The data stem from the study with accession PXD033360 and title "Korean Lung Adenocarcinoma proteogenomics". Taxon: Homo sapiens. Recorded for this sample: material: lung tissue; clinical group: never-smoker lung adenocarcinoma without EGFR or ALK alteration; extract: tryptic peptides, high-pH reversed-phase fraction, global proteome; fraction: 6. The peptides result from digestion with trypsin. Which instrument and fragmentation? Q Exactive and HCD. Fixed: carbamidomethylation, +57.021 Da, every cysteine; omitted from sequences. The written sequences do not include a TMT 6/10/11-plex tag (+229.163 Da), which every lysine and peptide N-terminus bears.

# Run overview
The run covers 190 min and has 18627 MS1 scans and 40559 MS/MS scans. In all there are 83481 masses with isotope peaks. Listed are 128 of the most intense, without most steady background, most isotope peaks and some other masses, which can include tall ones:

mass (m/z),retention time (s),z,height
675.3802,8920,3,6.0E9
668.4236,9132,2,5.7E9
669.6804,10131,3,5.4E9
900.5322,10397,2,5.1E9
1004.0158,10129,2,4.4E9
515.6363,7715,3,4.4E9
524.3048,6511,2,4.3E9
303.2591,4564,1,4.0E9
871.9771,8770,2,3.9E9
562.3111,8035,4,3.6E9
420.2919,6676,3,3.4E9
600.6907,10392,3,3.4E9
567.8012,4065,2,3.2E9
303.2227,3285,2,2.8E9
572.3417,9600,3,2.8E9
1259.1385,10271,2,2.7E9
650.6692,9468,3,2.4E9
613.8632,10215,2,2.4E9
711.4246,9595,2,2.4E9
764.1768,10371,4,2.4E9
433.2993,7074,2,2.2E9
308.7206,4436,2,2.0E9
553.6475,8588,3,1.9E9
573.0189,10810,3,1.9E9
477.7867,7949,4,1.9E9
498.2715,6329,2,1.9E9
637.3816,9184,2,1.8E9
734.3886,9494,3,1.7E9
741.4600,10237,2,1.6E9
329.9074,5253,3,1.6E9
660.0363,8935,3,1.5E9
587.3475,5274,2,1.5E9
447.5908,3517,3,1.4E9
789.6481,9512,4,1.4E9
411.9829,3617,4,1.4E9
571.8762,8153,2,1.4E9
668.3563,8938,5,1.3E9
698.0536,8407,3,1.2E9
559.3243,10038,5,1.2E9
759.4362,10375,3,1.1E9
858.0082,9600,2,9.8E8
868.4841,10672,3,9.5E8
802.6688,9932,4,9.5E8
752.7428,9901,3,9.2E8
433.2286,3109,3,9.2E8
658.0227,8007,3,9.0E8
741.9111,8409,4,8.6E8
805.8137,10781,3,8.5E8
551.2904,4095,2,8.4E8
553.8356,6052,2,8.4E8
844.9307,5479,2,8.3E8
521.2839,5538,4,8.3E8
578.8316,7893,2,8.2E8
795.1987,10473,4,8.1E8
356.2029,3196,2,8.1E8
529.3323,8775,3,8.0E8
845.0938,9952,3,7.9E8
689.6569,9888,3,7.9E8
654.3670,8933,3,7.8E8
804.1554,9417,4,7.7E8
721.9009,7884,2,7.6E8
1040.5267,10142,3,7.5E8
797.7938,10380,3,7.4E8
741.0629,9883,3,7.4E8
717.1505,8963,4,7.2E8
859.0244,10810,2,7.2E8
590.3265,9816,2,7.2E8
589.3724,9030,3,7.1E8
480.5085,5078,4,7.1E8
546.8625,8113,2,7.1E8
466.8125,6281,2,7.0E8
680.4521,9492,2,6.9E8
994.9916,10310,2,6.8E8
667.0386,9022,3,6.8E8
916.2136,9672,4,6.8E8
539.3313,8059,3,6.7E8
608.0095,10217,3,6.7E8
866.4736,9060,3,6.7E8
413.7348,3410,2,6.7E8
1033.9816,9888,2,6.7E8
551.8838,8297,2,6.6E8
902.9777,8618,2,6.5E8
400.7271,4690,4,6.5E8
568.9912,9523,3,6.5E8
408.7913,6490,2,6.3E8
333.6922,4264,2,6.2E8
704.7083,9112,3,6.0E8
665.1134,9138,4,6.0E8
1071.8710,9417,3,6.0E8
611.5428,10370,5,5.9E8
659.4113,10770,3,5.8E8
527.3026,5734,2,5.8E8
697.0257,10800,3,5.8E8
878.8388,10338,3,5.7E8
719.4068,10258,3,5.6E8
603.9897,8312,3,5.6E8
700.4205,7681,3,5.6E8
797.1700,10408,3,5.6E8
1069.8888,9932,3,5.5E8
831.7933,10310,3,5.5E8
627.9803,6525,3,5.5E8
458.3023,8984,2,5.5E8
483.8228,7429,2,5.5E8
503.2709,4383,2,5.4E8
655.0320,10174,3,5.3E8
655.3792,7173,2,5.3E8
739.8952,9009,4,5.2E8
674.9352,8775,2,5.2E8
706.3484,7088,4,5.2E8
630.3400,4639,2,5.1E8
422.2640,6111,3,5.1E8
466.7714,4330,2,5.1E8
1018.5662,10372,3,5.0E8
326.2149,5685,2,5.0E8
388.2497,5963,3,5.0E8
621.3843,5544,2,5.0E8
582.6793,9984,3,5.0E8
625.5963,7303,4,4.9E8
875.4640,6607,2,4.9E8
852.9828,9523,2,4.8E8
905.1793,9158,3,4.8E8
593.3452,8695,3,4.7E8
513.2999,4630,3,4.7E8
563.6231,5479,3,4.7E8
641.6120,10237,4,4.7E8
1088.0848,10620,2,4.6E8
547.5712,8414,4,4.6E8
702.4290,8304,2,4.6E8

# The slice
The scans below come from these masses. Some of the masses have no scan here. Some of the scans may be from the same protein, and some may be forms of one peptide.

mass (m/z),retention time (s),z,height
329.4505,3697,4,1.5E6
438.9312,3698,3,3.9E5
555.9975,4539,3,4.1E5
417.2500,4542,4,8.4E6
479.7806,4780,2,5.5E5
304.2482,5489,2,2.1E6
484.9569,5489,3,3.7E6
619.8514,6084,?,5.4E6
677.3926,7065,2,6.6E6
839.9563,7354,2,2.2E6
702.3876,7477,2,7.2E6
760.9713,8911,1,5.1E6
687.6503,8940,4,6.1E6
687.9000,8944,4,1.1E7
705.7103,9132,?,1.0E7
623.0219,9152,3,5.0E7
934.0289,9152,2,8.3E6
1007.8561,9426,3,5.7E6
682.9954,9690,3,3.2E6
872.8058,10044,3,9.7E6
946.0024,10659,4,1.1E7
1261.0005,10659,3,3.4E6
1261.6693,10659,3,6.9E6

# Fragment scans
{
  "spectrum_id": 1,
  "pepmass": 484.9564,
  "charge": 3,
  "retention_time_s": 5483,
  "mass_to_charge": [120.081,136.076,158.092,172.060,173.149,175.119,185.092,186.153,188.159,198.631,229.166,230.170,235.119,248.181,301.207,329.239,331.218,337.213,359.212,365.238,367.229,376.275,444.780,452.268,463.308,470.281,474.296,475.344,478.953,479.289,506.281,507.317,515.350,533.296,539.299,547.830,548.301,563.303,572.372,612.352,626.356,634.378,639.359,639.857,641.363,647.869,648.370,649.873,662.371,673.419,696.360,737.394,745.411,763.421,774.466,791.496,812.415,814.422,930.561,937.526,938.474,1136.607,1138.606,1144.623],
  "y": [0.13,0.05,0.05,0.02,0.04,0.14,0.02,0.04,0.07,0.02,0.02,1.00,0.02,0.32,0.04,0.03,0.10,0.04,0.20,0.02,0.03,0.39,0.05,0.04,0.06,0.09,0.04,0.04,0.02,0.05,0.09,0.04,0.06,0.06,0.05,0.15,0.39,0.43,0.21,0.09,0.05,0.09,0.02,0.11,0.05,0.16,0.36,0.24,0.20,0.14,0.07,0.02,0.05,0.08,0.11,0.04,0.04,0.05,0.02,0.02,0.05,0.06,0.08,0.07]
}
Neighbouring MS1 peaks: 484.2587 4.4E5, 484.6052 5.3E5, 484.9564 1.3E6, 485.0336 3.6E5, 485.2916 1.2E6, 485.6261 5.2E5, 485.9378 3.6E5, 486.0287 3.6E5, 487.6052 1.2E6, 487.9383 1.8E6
Leading candidate: EFGVTTGRK
How sure: 99%
Protein: Adenylosuccinate synthetase isozyme 2 (ADSS2, P30520)
Peak annotations: 120.081 [imm. F] | 230.170 [intact tag] | 331.218 [a1] | 337.213 [y4-NH3 2+] | 359.212 [b1] | 376.275 [y1] | 474.296 [y7 2+] | 478.953 [precursor-H2O 3+] | 506.281 [b2] | 515.350 [y2-NH3] | 539.299 [b8 2+] | 547.830 [y8 2+] | 563.303 [b3] | 572.372 [y3-NH3] | 634.378 [a4] | 662.371 [b4] | 673.419 [y4-NH3] | 745.411 [b5-H2O] | 763.421 [b5] | 774.466 [y5-NH3] | 791.496 [y5] | 930.561 [y7-NH3]

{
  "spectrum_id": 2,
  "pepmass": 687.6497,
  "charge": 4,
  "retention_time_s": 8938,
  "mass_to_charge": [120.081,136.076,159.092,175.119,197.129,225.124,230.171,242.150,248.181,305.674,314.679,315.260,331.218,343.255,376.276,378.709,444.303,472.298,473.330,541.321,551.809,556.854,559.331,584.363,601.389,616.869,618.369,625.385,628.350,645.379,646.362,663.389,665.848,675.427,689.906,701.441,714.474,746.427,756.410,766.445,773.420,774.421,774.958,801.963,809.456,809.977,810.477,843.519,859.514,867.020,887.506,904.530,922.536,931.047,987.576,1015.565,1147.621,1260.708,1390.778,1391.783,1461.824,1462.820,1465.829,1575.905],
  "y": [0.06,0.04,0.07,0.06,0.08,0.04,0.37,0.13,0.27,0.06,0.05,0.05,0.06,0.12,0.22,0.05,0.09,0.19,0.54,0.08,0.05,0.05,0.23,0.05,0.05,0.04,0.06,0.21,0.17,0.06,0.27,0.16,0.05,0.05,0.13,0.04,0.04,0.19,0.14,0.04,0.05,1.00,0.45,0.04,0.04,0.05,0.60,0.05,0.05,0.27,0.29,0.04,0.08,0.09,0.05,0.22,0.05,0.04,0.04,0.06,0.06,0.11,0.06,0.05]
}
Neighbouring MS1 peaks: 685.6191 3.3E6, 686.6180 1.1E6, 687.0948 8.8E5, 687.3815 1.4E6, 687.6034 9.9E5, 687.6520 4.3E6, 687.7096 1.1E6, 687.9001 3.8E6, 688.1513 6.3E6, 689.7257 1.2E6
Leading candidate: LESSQLQIAGLEHLRELQPK
How sure: 99%
Protein: Golgin subfamily B member 1 (GOLGB1, Q14789)
Peak annotations: 230.171 [intact tag] | 242.150 [internal-QL] | 315.260 [a1] | 343.255 [b1] | 376.276 [y1] | 444.303 [a2] | 472.298 [b2] | 473.330 [y2] | 541.321 [b3-H2O] | 556.854 [y7 2+] | 559.331 [b3] | 584.363 [y3-NH3] | 601.389 [y3] | 616.869 [y8-NH3 2+] | 618.369 [a4] | 625.385 [y8 2+] | 628.350 [b4-H2O] | 646.362 [b4] | 689.906 [y9 2+] | 714.474 [y4] | 746.427 [a5] | 756.410 [b5-H2O] | 766.445 [y11-NH3 2+] | 774.421 [b5] | 774.958 [y11 2+] | 801.963 [y12-NH3 2+] | 810.477 [y12 2+] | 843.519 [y5] | 859.514 [a6] | 867.020 [y13 2+] | 887.506 [b6] | 922.536 [y14-NH3 2+] | 931.047 [y14 2+] | 987.576 [a7] | 1015.565 [b7]

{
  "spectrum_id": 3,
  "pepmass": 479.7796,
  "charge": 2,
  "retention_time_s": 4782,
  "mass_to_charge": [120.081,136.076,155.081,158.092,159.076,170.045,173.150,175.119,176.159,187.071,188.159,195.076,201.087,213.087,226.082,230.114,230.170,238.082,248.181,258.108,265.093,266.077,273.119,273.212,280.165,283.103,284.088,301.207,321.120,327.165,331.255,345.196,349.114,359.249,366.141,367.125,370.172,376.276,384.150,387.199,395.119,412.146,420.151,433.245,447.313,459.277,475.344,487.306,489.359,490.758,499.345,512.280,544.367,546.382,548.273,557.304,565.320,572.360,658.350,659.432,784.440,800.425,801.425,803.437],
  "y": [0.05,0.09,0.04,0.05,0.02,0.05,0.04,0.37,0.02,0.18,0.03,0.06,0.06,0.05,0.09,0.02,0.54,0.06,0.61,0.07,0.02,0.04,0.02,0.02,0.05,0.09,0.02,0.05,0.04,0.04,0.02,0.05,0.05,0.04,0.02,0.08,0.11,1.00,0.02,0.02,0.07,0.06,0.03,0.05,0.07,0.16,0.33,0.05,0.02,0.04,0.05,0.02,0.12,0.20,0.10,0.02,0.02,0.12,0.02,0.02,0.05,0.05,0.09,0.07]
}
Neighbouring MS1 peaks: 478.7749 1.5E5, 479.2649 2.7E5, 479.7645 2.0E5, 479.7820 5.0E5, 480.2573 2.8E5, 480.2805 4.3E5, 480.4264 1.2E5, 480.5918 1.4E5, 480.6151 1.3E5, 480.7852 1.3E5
Leading candidate: ATGIPDR
How sure: 95%
Protein: Immunoglobulin kappa variable 3-20 (IGKV3-20, P01619) (or a close relative)
Peak annotations: 158.092 [y1-NH3] | 175.119 [y1] | 230.170 [intact tag] | 273.119 [y2-NH3] | 273.212 [a1] | 301.207 [b1] | 370.172 [y3-NH3] | 387.199 [y3] | 459.277 [b3] | 544.367 [a4] | 557.304 [y5] | 572.360 [b4] | 658.350 [y6] | 784.440 [b6]

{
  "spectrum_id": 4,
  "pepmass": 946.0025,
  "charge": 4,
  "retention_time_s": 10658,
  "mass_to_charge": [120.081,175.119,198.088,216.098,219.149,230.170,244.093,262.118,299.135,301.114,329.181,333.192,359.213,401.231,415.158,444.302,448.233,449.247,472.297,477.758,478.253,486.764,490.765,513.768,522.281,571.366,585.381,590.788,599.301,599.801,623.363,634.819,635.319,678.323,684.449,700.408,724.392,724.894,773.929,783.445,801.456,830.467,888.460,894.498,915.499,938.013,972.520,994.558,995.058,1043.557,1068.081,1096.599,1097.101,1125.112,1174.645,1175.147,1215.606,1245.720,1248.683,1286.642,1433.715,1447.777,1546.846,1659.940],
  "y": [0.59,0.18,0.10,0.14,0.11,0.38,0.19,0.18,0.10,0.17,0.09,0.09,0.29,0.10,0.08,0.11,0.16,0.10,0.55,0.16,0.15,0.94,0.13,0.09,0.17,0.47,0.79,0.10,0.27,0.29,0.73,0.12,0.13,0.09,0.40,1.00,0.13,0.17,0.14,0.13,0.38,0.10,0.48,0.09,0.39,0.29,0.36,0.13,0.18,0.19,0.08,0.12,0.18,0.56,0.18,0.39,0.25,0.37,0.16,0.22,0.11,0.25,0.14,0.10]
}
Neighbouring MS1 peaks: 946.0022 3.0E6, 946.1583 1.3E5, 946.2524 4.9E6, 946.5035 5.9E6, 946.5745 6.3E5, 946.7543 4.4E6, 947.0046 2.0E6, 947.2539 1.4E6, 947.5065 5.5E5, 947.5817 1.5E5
Leading candidate: EIIDTNGAGDAFVGGFLSQLVSDKPLTECIR
How sure: 99%
Protein: Adenosine kinase (ADK, P55263)
Peak annotations: 120.081 [imm. F] | 175.119 [y1] | 198.088 [internal-TN-H2O] | 216.098 [internal-TN] | 230.170 [intact tag] | 244.093 [internal-AGD] | 262.118 [internal-GGF] | 301.114 [internal-GAGD] | 329.181 [internal-LSQ] | 359.213 [b1] | 444.302 [a2] | 448.233 [y3] | 472.297 [b2] | 585.381 [b3] | 623.363 [y8 2+] | 678.323 [y5] | 700.408 [b4] | 724.392 [y10 2+] | 724.894 [y10 2+ iso1] | 773.929 [y11 2+] | 801.456 [b5] | 830.467 [y12 2+] | 888.460 [y7] | 894.498 [y13 2+] | 915.499 [b6] | 938.013 [y14 2+] | 972.520 [b7] | 994.558 [y15 2+] | 995.058 [y15 2+ iso1] | 1043.557 [b8] | 1068.081 [y16 2+] | 1096.599 [y17 2+] | 1097.101 [y17 2+ iso1] | 1125.112 [y18 2+] | 1174.645 [y19 2+] | 1175.147 [y19 2+ iso1] | 1215.606 [b10] | 1245.720 [y8] | 1286.642 [b11] | 1433.715 [b12] | 1447.777 [y10] | 1546.846 [y11] | 1659.940 [y12]

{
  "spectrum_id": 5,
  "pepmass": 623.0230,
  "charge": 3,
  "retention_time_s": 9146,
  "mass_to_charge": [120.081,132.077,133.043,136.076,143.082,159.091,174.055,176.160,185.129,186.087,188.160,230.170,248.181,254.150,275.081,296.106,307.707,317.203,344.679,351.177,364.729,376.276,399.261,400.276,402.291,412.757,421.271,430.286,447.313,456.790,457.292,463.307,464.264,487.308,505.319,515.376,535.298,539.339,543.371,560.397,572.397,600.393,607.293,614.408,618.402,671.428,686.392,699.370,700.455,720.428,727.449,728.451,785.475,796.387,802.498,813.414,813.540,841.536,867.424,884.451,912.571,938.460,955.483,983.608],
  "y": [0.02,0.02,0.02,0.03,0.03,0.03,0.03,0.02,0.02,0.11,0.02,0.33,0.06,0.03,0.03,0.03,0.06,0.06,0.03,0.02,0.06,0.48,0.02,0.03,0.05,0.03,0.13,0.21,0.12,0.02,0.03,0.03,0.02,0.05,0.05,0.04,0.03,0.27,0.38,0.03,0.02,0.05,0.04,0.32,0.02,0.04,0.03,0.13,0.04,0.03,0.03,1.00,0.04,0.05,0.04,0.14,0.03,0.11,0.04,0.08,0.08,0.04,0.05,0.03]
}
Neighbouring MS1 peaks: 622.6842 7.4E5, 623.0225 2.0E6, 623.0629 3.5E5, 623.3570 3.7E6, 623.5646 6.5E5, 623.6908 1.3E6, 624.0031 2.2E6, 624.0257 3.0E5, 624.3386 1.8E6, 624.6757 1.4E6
Leading candidate: SLIANLAAANCYK
How sure: 99%
Protein: Adenosine kinase (ADK, P55263)
Peak annotations: 133.043 [imm. C(cam)] | 136.076 [imm. Y] | 143.082 [internal-AA] | 185.129 [internal-IA] | 186.087 [internal-AN] | 230.170 [intact tag] | 275.081 [internal-NC] | 317.203 [b1] | 376.276 [y1] | 402.291 [a2] | 430.286 [b2] | 515.376 [a3] | 539.339 [y2] | 543.371 [b3] | 614.408 [b4] | 699.370 [y3] | 700.455 [a5] | 728.451 [b5] | 796.387 [y4-NH3] | 813.414 [y4] | 813.540 [a6] | 841.536 [b6] | 867.424 [y5-NH3] | 884.451 [y5] | 912.571 [b7] | 938.460 [y6-NH3] | 955.483 [y6] | 983.608 [b8]

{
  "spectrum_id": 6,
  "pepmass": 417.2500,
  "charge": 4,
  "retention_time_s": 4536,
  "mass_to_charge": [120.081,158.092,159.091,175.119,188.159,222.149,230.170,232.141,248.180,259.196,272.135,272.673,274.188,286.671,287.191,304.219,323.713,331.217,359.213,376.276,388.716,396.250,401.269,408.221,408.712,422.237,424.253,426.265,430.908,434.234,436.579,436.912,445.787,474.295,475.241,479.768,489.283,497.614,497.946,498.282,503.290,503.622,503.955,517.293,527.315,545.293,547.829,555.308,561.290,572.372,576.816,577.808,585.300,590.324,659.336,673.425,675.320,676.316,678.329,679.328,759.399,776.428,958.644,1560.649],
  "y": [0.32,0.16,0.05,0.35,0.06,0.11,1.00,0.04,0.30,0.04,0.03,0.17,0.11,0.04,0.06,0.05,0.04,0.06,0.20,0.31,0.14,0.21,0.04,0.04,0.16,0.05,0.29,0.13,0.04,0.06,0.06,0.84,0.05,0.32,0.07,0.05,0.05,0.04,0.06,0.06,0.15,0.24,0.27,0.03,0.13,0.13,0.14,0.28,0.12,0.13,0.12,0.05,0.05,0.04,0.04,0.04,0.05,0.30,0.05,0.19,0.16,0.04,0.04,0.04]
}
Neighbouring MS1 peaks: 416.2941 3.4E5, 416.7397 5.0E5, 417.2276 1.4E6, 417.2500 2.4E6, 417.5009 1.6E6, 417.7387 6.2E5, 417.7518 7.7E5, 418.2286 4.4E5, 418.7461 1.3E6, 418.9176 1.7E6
Relative to scan 1, the neutral mass is about 213.12 Da heavier. Shared peaks include that scan's y1, y7 2+ and y8 2+. Moved by the same mass: scan 1's b3 to 776.428 (b5 here).
Leading candidate: GREFGVTTGRK
How sure: 99%
Protein: Adenylosuccinate synthetase isozyme 2 (ADSS2, P30520)
Peak annotations: 120.081 [imm. F] | 222.149 [b2 2+] | 230.170 [intact tag] | 259.196 [a1] | 286.671 [b3 2+] | 287.191 [b1] | 376.276 [y1] | 388.716 [b5 2+] | 396.250 [y5 2+] | 426.265 [b2-NH3] | 430.908 [b10 3+] | 445.787 [y6 2+] | 474.295 [y7 2+] | 479.768 [b7-H2O 2+] | 547.829 [y8 2+] | 555.308 [b3-NH3] | 572.372 [y3-NH3] | 673.425 [y4-NH3] | 759.399 [b5-NH3] | 776.428 [b5]

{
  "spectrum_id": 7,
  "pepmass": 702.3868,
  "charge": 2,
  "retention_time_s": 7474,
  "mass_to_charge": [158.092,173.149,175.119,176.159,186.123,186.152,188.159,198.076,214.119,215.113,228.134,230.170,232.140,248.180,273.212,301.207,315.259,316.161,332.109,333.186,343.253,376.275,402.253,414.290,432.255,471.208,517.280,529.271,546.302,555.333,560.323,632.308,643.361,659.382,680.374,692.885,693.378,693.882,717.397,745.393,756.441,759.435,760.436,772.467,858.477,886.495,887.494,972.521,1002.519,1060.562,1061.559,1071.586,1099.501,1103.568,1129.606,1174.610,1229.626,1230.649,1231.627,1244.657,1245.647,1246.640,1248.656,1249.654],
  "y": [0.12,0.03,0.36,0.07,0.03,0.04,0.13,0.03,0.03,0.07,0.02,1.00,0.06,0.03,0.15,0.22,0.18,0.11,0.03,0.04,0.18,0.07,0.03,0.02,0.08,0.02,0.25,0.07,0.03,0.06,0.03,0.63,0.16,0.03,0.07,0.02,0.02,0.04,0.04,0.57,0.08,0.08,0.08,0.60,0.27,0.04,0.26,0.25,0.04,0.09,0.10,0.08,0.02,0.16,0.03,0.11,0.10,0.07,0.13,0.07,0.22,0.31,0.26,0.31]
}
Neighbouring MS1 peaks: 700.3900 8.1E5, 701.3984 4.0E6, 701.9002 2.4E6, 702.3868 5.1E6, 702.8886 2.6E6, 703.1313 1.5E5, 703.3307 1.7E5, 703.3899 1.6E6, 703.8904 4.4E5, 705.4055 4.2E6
Leading candidate: ATDDLINVTGR
How sure: 99%
Protein: Lariat debranching enzyme (DBR1, Q9UK59)
Peak annotations: 158.092 [y1-NH3] | 175.119 [y1] | 186.123 [internal-NV-CO] | 214.119 [internal-NV] | 215.113 [y2-NH3] | 228.134 [internal-IN] | 230.170 [intact tag] | 232.140 [y2] | 273.212 [a1] | 301.207 [b1] | 316.161 [y3-NH3] | 332.109 [internal-TDD] | 333.186 [y3] | 402.253 [b2] | 432.255 [y4] | 517.280 [b3] | 529.271 [y5-NH3] | 546.302 [y5] | 632.308 [b4] | 659.382 [y6] | 693.378 [precursor-H2O 2+] | 717.397 [a5] | 745.393 [b5] | 772.467 [y7] | 858.477 [b6] | 887.494 [y8] | 972.521 [b7] | 1002.519 [y9] | 1071.586 [b8] | 1103.568 [y10]

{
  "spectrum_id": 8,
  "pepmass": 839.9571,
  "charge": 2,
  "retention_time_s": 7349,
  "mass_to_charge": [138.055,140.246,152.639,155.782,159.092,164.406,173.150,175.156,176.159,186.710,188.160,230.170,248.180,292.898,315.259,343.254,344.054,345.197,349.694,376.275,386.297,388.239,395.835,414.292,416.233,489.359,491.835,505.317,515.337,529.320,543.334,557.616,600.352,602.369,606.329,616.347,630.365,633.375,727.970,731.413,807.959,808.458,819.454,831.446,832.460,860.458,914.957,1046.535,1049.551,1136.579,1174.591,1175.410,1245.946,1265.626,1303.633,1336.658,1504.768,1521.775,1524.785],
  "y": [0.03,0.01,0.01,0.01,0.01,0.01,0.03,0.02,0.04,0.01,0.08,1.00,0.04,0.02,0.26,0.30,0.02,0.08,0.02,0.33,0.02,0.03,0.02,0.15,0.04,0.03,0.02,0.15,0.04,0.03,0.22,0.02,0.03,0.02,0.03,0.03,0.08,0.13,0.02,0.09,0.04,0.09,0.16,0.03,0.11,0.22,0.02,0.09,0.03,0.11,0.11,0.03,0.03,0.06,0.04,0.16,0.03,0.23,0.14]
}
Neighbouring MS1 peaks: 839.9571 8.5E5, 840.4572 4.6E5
Leading candidate: IAESTEWQEK
How sure: 99%
Protein: Golgin subfamily B member 1 (GOLGB1, Q14789)
Peak annotations: 159.092 [imm. W] | 230.170 [intact tag] | 315.259 [a1] | 343.254 [b1] | 376.275 [y1] | 386.297 [a2] | 414.292 [b2] | 505.317 [y2] | 515.337 [a3] | 543.334 [b3] | 602.369 [a4] | 616.347 [y3-NH3] | 630.365 [b4] | 633.375 [y3] | 731.413 [b5] | 819.454 [y4] | 831.446 [precursor-NH3 2+] | 832.460 [a6] | 860.458 [b6] | 1046.535 [b7] | 1049.551 [y6] | 1136.579 [y7] | 1174.591 [b8] | 1265.626 [y8] | 1303.633 [b9] | 1336.658 [y9]

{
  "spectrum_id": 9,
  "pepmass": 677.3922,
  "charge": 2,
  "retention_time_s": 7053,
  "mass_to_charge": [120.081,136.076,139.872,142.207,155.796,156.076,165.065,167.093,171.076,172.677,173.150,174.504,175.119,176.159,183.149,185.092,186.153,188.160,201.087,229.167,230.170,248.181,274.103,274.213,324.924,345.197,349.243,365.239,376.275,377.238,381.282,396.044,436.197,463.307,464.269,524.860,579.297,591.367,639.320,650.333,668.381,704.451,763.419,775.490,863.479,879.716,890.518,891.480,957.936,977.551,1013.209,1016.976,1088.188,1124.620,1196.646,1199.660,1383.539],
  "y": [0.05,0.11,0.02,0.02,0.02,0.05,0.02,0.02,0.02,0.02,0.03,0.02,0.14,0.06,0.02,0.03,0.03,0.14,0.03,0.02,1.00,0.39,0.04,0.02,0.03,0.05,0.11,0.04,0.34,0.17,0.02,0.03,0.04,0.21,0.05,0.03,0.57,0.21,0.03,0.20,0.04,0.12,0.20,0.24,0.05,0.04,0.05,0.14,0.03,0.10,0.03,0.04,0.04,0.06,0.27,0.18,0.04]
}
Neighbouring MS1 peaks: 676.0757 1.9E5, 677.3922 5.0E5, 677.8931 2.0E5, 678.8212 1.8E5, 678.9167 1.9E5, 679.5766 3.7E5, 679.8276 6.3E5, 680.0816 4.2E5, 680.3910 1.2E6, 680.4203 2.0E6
Leading candidate: FSDAIQSK
How sure: 99%
Protein: Golgin subfamily B member 1 (GOLGB1, Q14789)
Peak annotations: 120.081 [imm. F] | 230.170 [intact tag] | 274.103 [internal-SDA] | 349.243 [a1] | 376.275 [y1] | 377.238 [b1] | 463.307 [y2] | 464.269 [b2] | 579.297 [b3] | 591.367 [y3] | 650.333 [b4] | 668.381 [precursor-H2O 2+] | 704.451 [y4] | 763.419 [b5] | 775.490 [y5] | 863.479 [a6] | 890.518 [y6] | 891.480 [b6] | 977.551 [y7]

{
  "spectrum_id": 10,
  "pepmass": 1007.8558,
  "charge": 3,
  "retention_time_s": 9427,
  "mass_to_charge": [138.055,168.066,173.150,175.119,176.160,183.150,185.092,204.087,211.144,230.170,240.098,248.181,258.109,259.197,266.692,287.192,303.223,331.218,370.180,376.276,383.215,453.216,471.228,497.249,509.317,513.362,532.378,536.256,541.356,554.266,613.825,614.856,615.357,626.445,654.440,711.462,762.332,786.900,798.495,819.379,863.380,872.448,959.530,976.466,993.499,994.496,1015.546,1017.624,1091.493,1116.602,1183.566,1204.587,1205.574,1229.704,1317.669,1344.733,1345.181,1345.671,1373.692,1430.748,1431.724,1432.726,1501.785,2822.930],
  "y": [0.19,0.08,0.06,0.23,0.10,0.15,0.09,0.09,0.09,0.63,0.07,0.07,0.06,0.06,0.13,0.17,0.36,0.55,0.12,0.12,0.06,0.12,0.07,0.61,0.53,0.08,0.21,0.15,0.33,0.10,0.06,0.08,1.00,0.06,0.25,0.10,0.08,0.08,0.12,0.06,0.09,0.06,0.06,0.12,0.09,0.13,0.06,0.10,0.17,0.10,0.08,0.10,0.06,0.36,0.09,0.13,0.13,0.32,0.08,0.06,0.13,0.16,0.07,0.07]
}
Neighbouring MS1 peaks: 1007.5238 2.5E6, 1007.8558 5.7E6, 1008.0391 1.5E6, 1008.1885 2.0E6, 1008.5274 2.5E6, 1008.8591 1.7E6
Leading candidate: TPIIGSCGTQEQALLIDLTSNSCRR isolated at M+2
How sure: 90%
Protein: Golgin subfamily B member 1 (GOLGB1, Q14789)
Peak annotations: 175.119 [y1] | 230.170 [intact tag] | 303.223 [a1] | 331.218 [b1] | 497.249 [y8 2+] | 513.362 [a3] | 541.356 [b3] | 626.445 [a4] | 654.440 [b4] | 711.462 [b5] | 762.332 [y6-NH3] | 798.495 [b6] | 863.380 [y7-NH3] | 976.466 [y8-NH3] | 993.499 [y8] | 994.496 [y17-NH3 2+] | 1015.546 [b8] | 1091.493 [y9-NH3] | 1116.602 [b9] | 1183.566 [y21 2+] | 1204.587 [y10-NH3] | 1317.669 [y11-NH3] | 1345.181 [y24 2+] | 1373.692 [b11] | 1430.748 [y12-NH3] | 1501.785 [y13-NH3]

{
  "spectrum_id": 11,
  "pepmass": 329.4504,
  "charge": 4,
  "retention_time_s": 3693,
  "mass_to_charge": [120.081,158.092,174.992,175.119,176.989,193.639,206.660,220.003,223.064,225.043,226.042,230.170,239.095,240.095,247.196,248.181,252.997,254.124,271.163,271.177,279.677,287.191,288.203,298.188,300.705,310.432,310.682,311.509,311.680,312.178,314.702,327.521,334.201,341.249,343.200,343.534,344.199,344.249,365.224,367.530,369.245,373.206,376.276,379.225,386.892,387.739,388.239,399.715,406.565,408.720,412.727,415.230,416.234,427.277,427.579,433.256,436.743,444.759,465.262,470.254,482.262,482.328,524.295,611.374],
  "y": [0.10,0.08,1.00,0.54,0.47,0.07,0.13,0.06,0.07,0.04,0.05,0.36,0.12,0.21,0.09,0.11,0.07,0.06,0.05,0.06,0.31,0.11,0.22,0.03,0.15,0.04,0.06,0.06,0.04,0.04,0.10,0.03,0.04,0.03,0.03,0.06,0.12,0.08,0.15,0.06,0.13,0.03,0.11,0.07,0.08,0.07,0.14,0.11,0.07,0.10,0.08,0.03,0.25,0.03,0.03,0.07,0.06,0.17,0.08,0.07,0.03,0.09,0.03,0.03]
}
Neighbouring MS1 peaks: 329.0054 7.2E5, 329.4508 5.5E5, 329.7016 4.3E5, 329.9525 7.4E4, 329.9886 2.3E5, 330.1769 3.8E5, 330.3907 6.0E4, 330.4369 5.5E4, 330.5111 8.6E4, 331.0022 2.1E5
Leading candidate: RLEENRLR
How sure: 99%
Protein: GRB10-interacting GYF protein 2 (GIGYF2, Q6Y7W6)
Peak annotations: 158.092 [y1-NH3] | 175.119 [y1] | 193.639 [b1 2+] | 230.170 [intact tag] | 271.163 [y4-NH3 2+] | 271.177 [y2-NH3] | 279.677 [y4 2+] | 288.203 [y2] | 314.702 [b3 2+] | 343.200 [b6 3+] | 344.199 [y5 2+] | 379.225 [b4 2+] | 399.715 [y6-H2O 2+] | 408.720 [y6 2+] | 427.277 [y3-NH3] | 465.262 [y7 2+] | 482.328 [b2-NH3] | 611.374 [b3-NH3]

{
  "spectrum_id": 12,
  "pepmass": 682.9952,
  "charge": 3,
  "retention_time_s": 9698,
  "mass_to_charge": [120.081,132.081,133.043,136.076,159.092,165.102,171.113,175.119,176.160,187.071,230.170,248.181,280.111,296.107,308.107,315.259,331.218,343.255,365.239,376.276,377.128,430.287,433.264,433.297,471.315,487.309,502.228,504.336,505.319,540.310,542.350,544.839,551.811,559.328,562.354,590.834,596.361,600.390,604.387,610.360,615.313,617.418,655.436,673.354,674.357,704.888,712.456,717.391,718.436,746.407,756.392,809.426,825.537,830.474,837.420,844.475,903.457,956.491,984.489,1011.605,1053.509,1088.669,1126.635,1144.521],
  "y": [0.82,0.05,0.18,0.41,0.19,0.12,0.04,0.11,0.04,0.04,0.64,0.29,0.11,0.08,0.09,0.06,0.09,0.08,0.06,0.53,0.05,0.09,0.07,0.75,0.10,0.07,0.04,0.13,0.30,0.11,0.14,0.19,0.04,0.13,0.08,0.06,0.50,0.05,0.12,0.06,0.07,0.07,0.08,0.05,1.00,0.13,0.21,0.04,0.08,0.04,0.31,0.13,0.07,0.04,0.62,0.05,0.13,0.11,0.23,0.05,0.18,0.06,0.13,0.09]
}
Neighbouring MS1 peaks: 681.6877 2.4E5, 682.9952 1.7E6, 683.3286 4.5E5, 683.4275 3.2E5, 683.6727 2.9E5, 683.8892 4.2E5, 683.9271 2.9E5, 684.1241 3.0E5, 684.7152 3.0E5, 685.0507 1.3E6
Leading candidate: TVEDYFCFCYGK
How sure: 99%
Protein: General transcription factor II-I (GTF2I, P78347)
Peak annotations: 120.081 [imm. F] | 133.043 [imm. C(cam)] | 136.076 [imm. Y] | 230.170 [intact tag] | 280.111 [internal-FC-CO] | 308.107 [internal-FC] | 331.218 [b1] | 376.276 [y1] | 430.287 [b2] | 433.297 [y2] | 559.328 [b3] | 596.361 [y3] | 674.357 [b4] | 756.392 [y4] | 809.426 [a5] | 837.420 [b5] | 903.457 [y5] | 956.491 [a6] | 984.489 [b6] | 1144.521 [b7]

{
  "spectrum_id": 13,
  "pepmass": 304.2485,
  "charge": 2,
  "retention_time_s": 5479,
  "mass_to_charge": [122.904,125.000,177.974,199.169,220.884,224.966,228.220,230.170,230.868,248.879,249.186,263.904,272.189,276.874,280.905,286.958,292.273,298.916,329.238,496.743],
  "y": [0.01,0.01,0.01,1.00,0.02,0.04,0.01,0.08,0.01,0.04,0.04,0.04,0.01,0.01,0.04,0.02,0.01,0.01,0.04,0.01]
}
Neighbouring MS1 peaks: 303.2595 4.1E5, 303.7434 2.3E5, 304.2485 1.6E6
Leading candidate: unassigned

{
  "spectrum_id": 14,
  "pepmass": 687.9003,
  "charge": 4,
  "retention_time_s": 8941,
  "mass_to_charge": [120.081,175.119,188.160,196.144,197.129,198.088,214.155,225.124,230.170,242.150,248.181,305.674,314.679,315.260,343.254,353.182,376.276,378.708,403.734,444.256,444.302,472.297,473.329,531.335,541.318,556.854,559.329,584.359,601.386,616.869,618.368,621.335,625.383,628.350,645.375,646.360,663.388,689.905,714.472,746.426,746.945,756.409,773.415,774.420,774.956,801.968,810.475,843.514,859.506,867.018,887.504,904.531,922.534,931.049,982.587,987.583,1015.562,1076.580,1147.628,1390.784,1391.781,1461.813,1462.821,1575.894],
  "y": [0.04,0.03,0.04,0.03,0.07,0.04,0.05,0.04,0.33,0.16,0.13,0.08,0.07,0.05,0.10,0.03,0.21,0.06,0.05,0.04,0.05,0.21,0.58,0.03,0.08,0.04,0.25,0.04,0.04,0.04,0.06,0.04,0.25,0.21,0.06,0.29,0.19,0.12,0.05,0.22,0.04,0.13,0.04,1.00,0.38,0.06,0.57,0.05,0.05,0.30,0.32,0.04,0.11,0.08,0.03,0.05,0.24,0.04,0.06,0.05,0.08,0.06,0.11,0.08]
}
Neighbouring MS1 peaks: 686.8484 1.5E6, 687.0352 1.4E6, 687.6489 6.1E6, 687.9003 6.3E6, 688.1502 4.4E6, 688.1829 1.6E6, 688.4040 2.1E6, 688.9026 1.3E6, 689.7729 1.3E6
Leading candidate: LESSQLQIAGLEHLRELQPK isolated at M+1
How sure: 99%
Protein: Golgin subfamily B member 1 (GOLGB1, Q14789)
Peak annotations: 214.155 [internal-QL-CO] | 230.170 [intact tag] | 242.150 [internal-QL] | 315.260 [a1] | 343.254 [b1] | 376.276 [y1] | 444.302 [a2] | 472.297 [b2] | 473.329 [y2] | 531.335 [a3] | 541.318 [b3-H2O] | 556.854 [y7 2+] | 559.329 [b3] | 584.359 [y3-NH3] | 601.386 [y3] | 616.869 [y8-NH3 2+] | 618.368 [a4] | 625.383 [y8 2+] | 628.350 [b4-H2O] | 646.360 [b4] | 689.905 [y9 2+] | 714.472 [y4] | 746.426 [a5] | 756.409 [b5-H2O] | 774.420 [b5] | 774.956 [y11 2+] | 801.968 [y12-NH3 2+] | 810.475 [y12 2+] | 843.514 [y5] | 859.506 [a6] | 867.018 [y13 2+] | 887.504 [b6] | 922.534 [y14-NH3 2+] | 931.049 [y14 2+] | 982.587 [y6-NH3] | 987.583 [y15 2+] | 1015.562 [b7]

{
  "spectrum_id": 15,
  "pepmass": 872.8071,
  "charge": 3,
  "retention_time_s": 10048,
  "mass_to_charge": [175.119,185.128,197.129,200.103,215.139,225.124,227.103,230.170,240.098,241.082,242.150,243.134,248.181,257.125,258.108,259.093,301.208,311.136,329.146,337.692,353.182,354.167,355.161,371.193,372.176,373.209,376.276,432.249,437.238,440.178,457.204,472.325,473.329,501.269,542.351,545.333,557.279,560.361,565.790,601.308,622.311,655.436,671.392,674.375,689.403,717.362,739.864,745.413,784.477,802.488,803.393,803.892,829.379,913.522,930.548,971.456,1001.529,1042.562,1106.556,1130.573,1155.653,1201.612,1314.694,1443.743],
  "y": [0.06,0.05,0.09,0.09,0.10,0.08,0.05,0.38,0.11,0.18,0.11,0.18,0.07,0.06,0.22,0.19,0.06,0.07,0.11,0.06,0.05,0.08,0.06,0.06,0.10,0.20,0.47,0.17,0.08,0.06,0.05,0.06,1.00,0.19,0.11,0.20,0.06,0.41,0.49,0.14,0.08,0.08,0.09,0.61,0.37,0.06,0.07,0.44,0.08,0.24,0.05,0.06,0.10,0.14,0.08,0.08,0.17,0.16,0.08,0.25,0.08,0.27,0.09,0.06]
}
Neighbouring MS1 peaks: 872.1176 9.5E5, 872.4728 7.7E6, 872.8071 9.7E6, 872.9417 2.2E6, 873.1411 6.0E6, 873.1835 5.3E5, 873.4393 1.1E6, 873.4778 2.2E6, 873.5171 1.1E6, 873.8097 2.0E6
Leading candidate: AMLEAQQEALEELQLESPK isolated at M+1
How sure: 99%
Protein: Large ribosomal subunit protein mL40 (MRPL40, Q9NQ50)
Peak annotations: 185.128 [internal-AL] | 200.103 [internal-AQ] | 215.139 [internal-LE-CO] | 225.124 [internal-LE-H2O] | 230.170 [intact tag] | 240.098 [internal-QE-H2O] | 241.082 [internal-EE-H2O] | 242.150 [internal-LQ] | 243.134 [internal-LE] | 257.125 [internal-QQ] | 258.108 [internal-QE] | 259.093 [internal-EE] | 301.208 [b1] | 311.136 [internal-EAQ-H2O] | 329.146 [internal-EAQ] | 353.182 [internal-ELQ-H2O] | 354.167 [internal-LEE-H2O] | 371.193 [internal-ELQ] | 372.176 [internal-LEE] | 376.276 [y1] | 432.249 [b2] | 457.204 [internal-EAQQ] | 473.329 [y2] | 542.351 [y3-H2O] | 545.333 [b3] | 560.361 [y3] | 671.392 [y4-H2O] | 674.375 [b4] | 689.403 [y4] | 745.413 [b5] | 784.477 [y5-H2O] | 802.488 [y5] | 913.522 [y6-NH3] | 930.548 [y6] | 1001.529 [b7] | 1130.573 [b8] | 1155.653 [y8-NH3] | 1201.612 [b9] | 1314.694 [b10] | 1443.743 [b11]

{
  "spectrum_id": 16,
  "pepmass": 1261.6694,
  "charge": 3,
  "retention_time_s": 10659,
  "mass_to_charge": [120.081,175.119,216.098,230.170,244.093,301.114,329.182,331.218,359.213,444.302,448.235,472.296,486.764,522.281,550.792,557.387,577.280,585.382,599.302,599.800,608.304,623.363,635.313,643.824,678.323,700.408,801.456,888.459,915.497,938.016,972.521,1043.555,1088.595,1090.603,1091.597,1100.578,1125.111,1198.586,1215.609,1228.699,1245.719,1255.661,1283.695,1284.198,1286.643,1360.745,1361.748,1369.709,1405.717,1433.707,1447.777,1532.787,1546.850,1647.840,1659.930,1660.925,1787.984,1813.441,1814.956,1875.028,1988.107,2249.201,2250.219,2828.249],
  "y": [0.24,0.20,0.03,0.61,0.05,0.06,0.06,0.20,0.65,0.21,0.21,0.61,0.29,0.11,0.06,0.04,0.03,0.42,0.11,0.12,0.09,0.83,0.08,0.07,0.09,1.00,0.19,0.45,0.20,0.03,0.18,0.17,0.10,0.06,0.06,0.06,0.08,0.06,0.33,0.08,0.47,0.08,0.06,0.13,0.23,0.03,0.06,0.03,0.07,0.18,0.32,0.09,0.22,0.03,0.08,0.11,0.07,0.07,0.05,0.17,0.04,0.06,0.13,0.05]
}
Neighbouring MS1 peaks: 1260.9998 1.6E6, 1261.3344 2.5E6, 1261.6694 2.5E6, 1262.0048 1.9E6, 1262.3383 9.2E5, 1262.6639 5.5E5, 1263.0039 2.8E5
Leading candidate: EIIDTNGAGDAFVGGFLSQLVSDKPLTECIR isolated at M+2
How sure: 99%
Protein: Adenosine kinase (ADK, P55263)
Peak annotations: 120.081 [imm. F] | 175.119 [y1] | 216.098 [internal-TN] | 230.170 [intact tag] | 244.093 [internal-AGD] | 301.114 [internal-GAGD] | 329.182 [internal-LSQ] | 331.218 [a1] | 359.213 [b1] | 444.302 [a2] | 448.235 [y3] | 472.296 [b2] | 557.387 [a3] | 577.280 [y4] | 585.382 [b3] | 623.363 [y8 2+] | 678.323 [y5] | 700.408 [b4] | 801.456 [b5] | 888.459 [y7] | 915.497 [b6] | 938.016 [y14 2+] | 972.521 [b7] | 1043.555 [b8] | 1100.578 [b9] | 1125.111 [y18 2+] | 1198.586 [b10-NH3] | 1215.609 [b10] | 1228.699 [y8-NH3] | 1245.719 [y8] | 1283.695 [y21 2+] | 1284.198 [y21 2+ iso1] | 1286.643 [b11] | 1360.745 [y9] | 1361.748 [y9 iso1] | 1369.709 [y23 2+] | 1405.717 [a12] | 1433.707 [b12] | 1447.777 [y10] | 1532.787 [b13] | 1546.850 [y11] | 1659.930 [y12] | 1660.925 [y12 iso1] | 1787.984 [y13] | 1875.028 [y14] | 1988.107 [y15] | 2249.201 [y18] | 2250.219 [y18 iso1]

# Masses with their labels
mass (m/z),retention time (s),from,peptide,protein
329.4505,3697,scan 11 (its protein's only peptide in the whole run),RLEENRLR,GIGYF2 (rests on one peptide)
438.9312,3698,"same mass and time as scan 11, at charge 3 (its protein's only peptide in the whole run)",RLEENRLR,GIGYF2 (rests on one peptide)
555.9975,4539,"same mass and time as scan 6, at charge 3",GREFGVTTGRK,ADSS2
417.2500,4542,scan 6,GREFGVTTGRK,ADSS2
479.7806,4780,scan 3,ATGIPDR,IGKV3-20 (or a close relative)
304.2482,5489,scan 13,no label,-
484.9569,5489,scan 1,EFGVTTGRK,ADSS2
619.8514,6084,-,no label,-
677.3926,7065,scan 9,FSDAIQSK,GOLGB1
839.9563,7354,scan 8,IAESTEWQEK,GOLGB1
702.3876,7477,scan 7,ATDDLINVTGR,DBR1
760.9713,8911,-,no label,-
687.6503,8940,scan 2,LESSQLQIAGLEHLRELQPK,GOLGB1
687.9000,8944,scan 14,LESSQLQIAGLEHLRELQPK isolated at M+1,GOLGB1
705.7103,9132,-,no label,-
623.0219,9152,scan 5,SLIANLAAANCYK,ADK
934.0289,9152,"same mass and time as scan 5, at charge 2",SLIANLAAANCYK,ADK
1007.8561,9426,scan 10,TPIIGSCGTQEQALLIDLTSNSCRR isolated at M+2,GOLGB1
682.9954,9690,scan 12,TVEDYFCFCYGK,GTF2I
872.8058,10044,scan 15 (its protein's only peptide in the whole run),AMLEAQQEALEELQLESPK isolated at M+1,MRPL40 (rests on one peptide)
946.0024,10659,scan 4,EIIDTNGAGDAFVGGFLSQLVSDKPLTECIR,ADK
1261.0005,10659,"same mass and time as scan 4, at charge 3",EIIDTNGAGDAFVGGFLSQLVSDKPLTECIR,ADK
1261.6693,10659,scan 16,EIIDTNGAGDAFVGGFLSQLVSDKPLTECIR isolated at M+2,ADK

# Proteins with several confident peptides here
- Scans 1 and 6: 2 peptides of Adenylosuccinate synthetase isozyme 2 (ADSS2, P30520). These scans cover residues 325-335 of its 456 residues.
- Scans 2, 8, 9, 10 and 14: 4 peptides of Golgin subfamily B member 1 (GOLGB1, Q14789). These scans cover residues 1374-1393, 1598-1607, 2215-2222 and 3191-3215 of its 3259 residues.
- Scans 4, 5 and 16: 2 peptides of Adenosine kinase (ADK, P55263). These scans cover residues 150-162 and 308-338 of its 362 residues.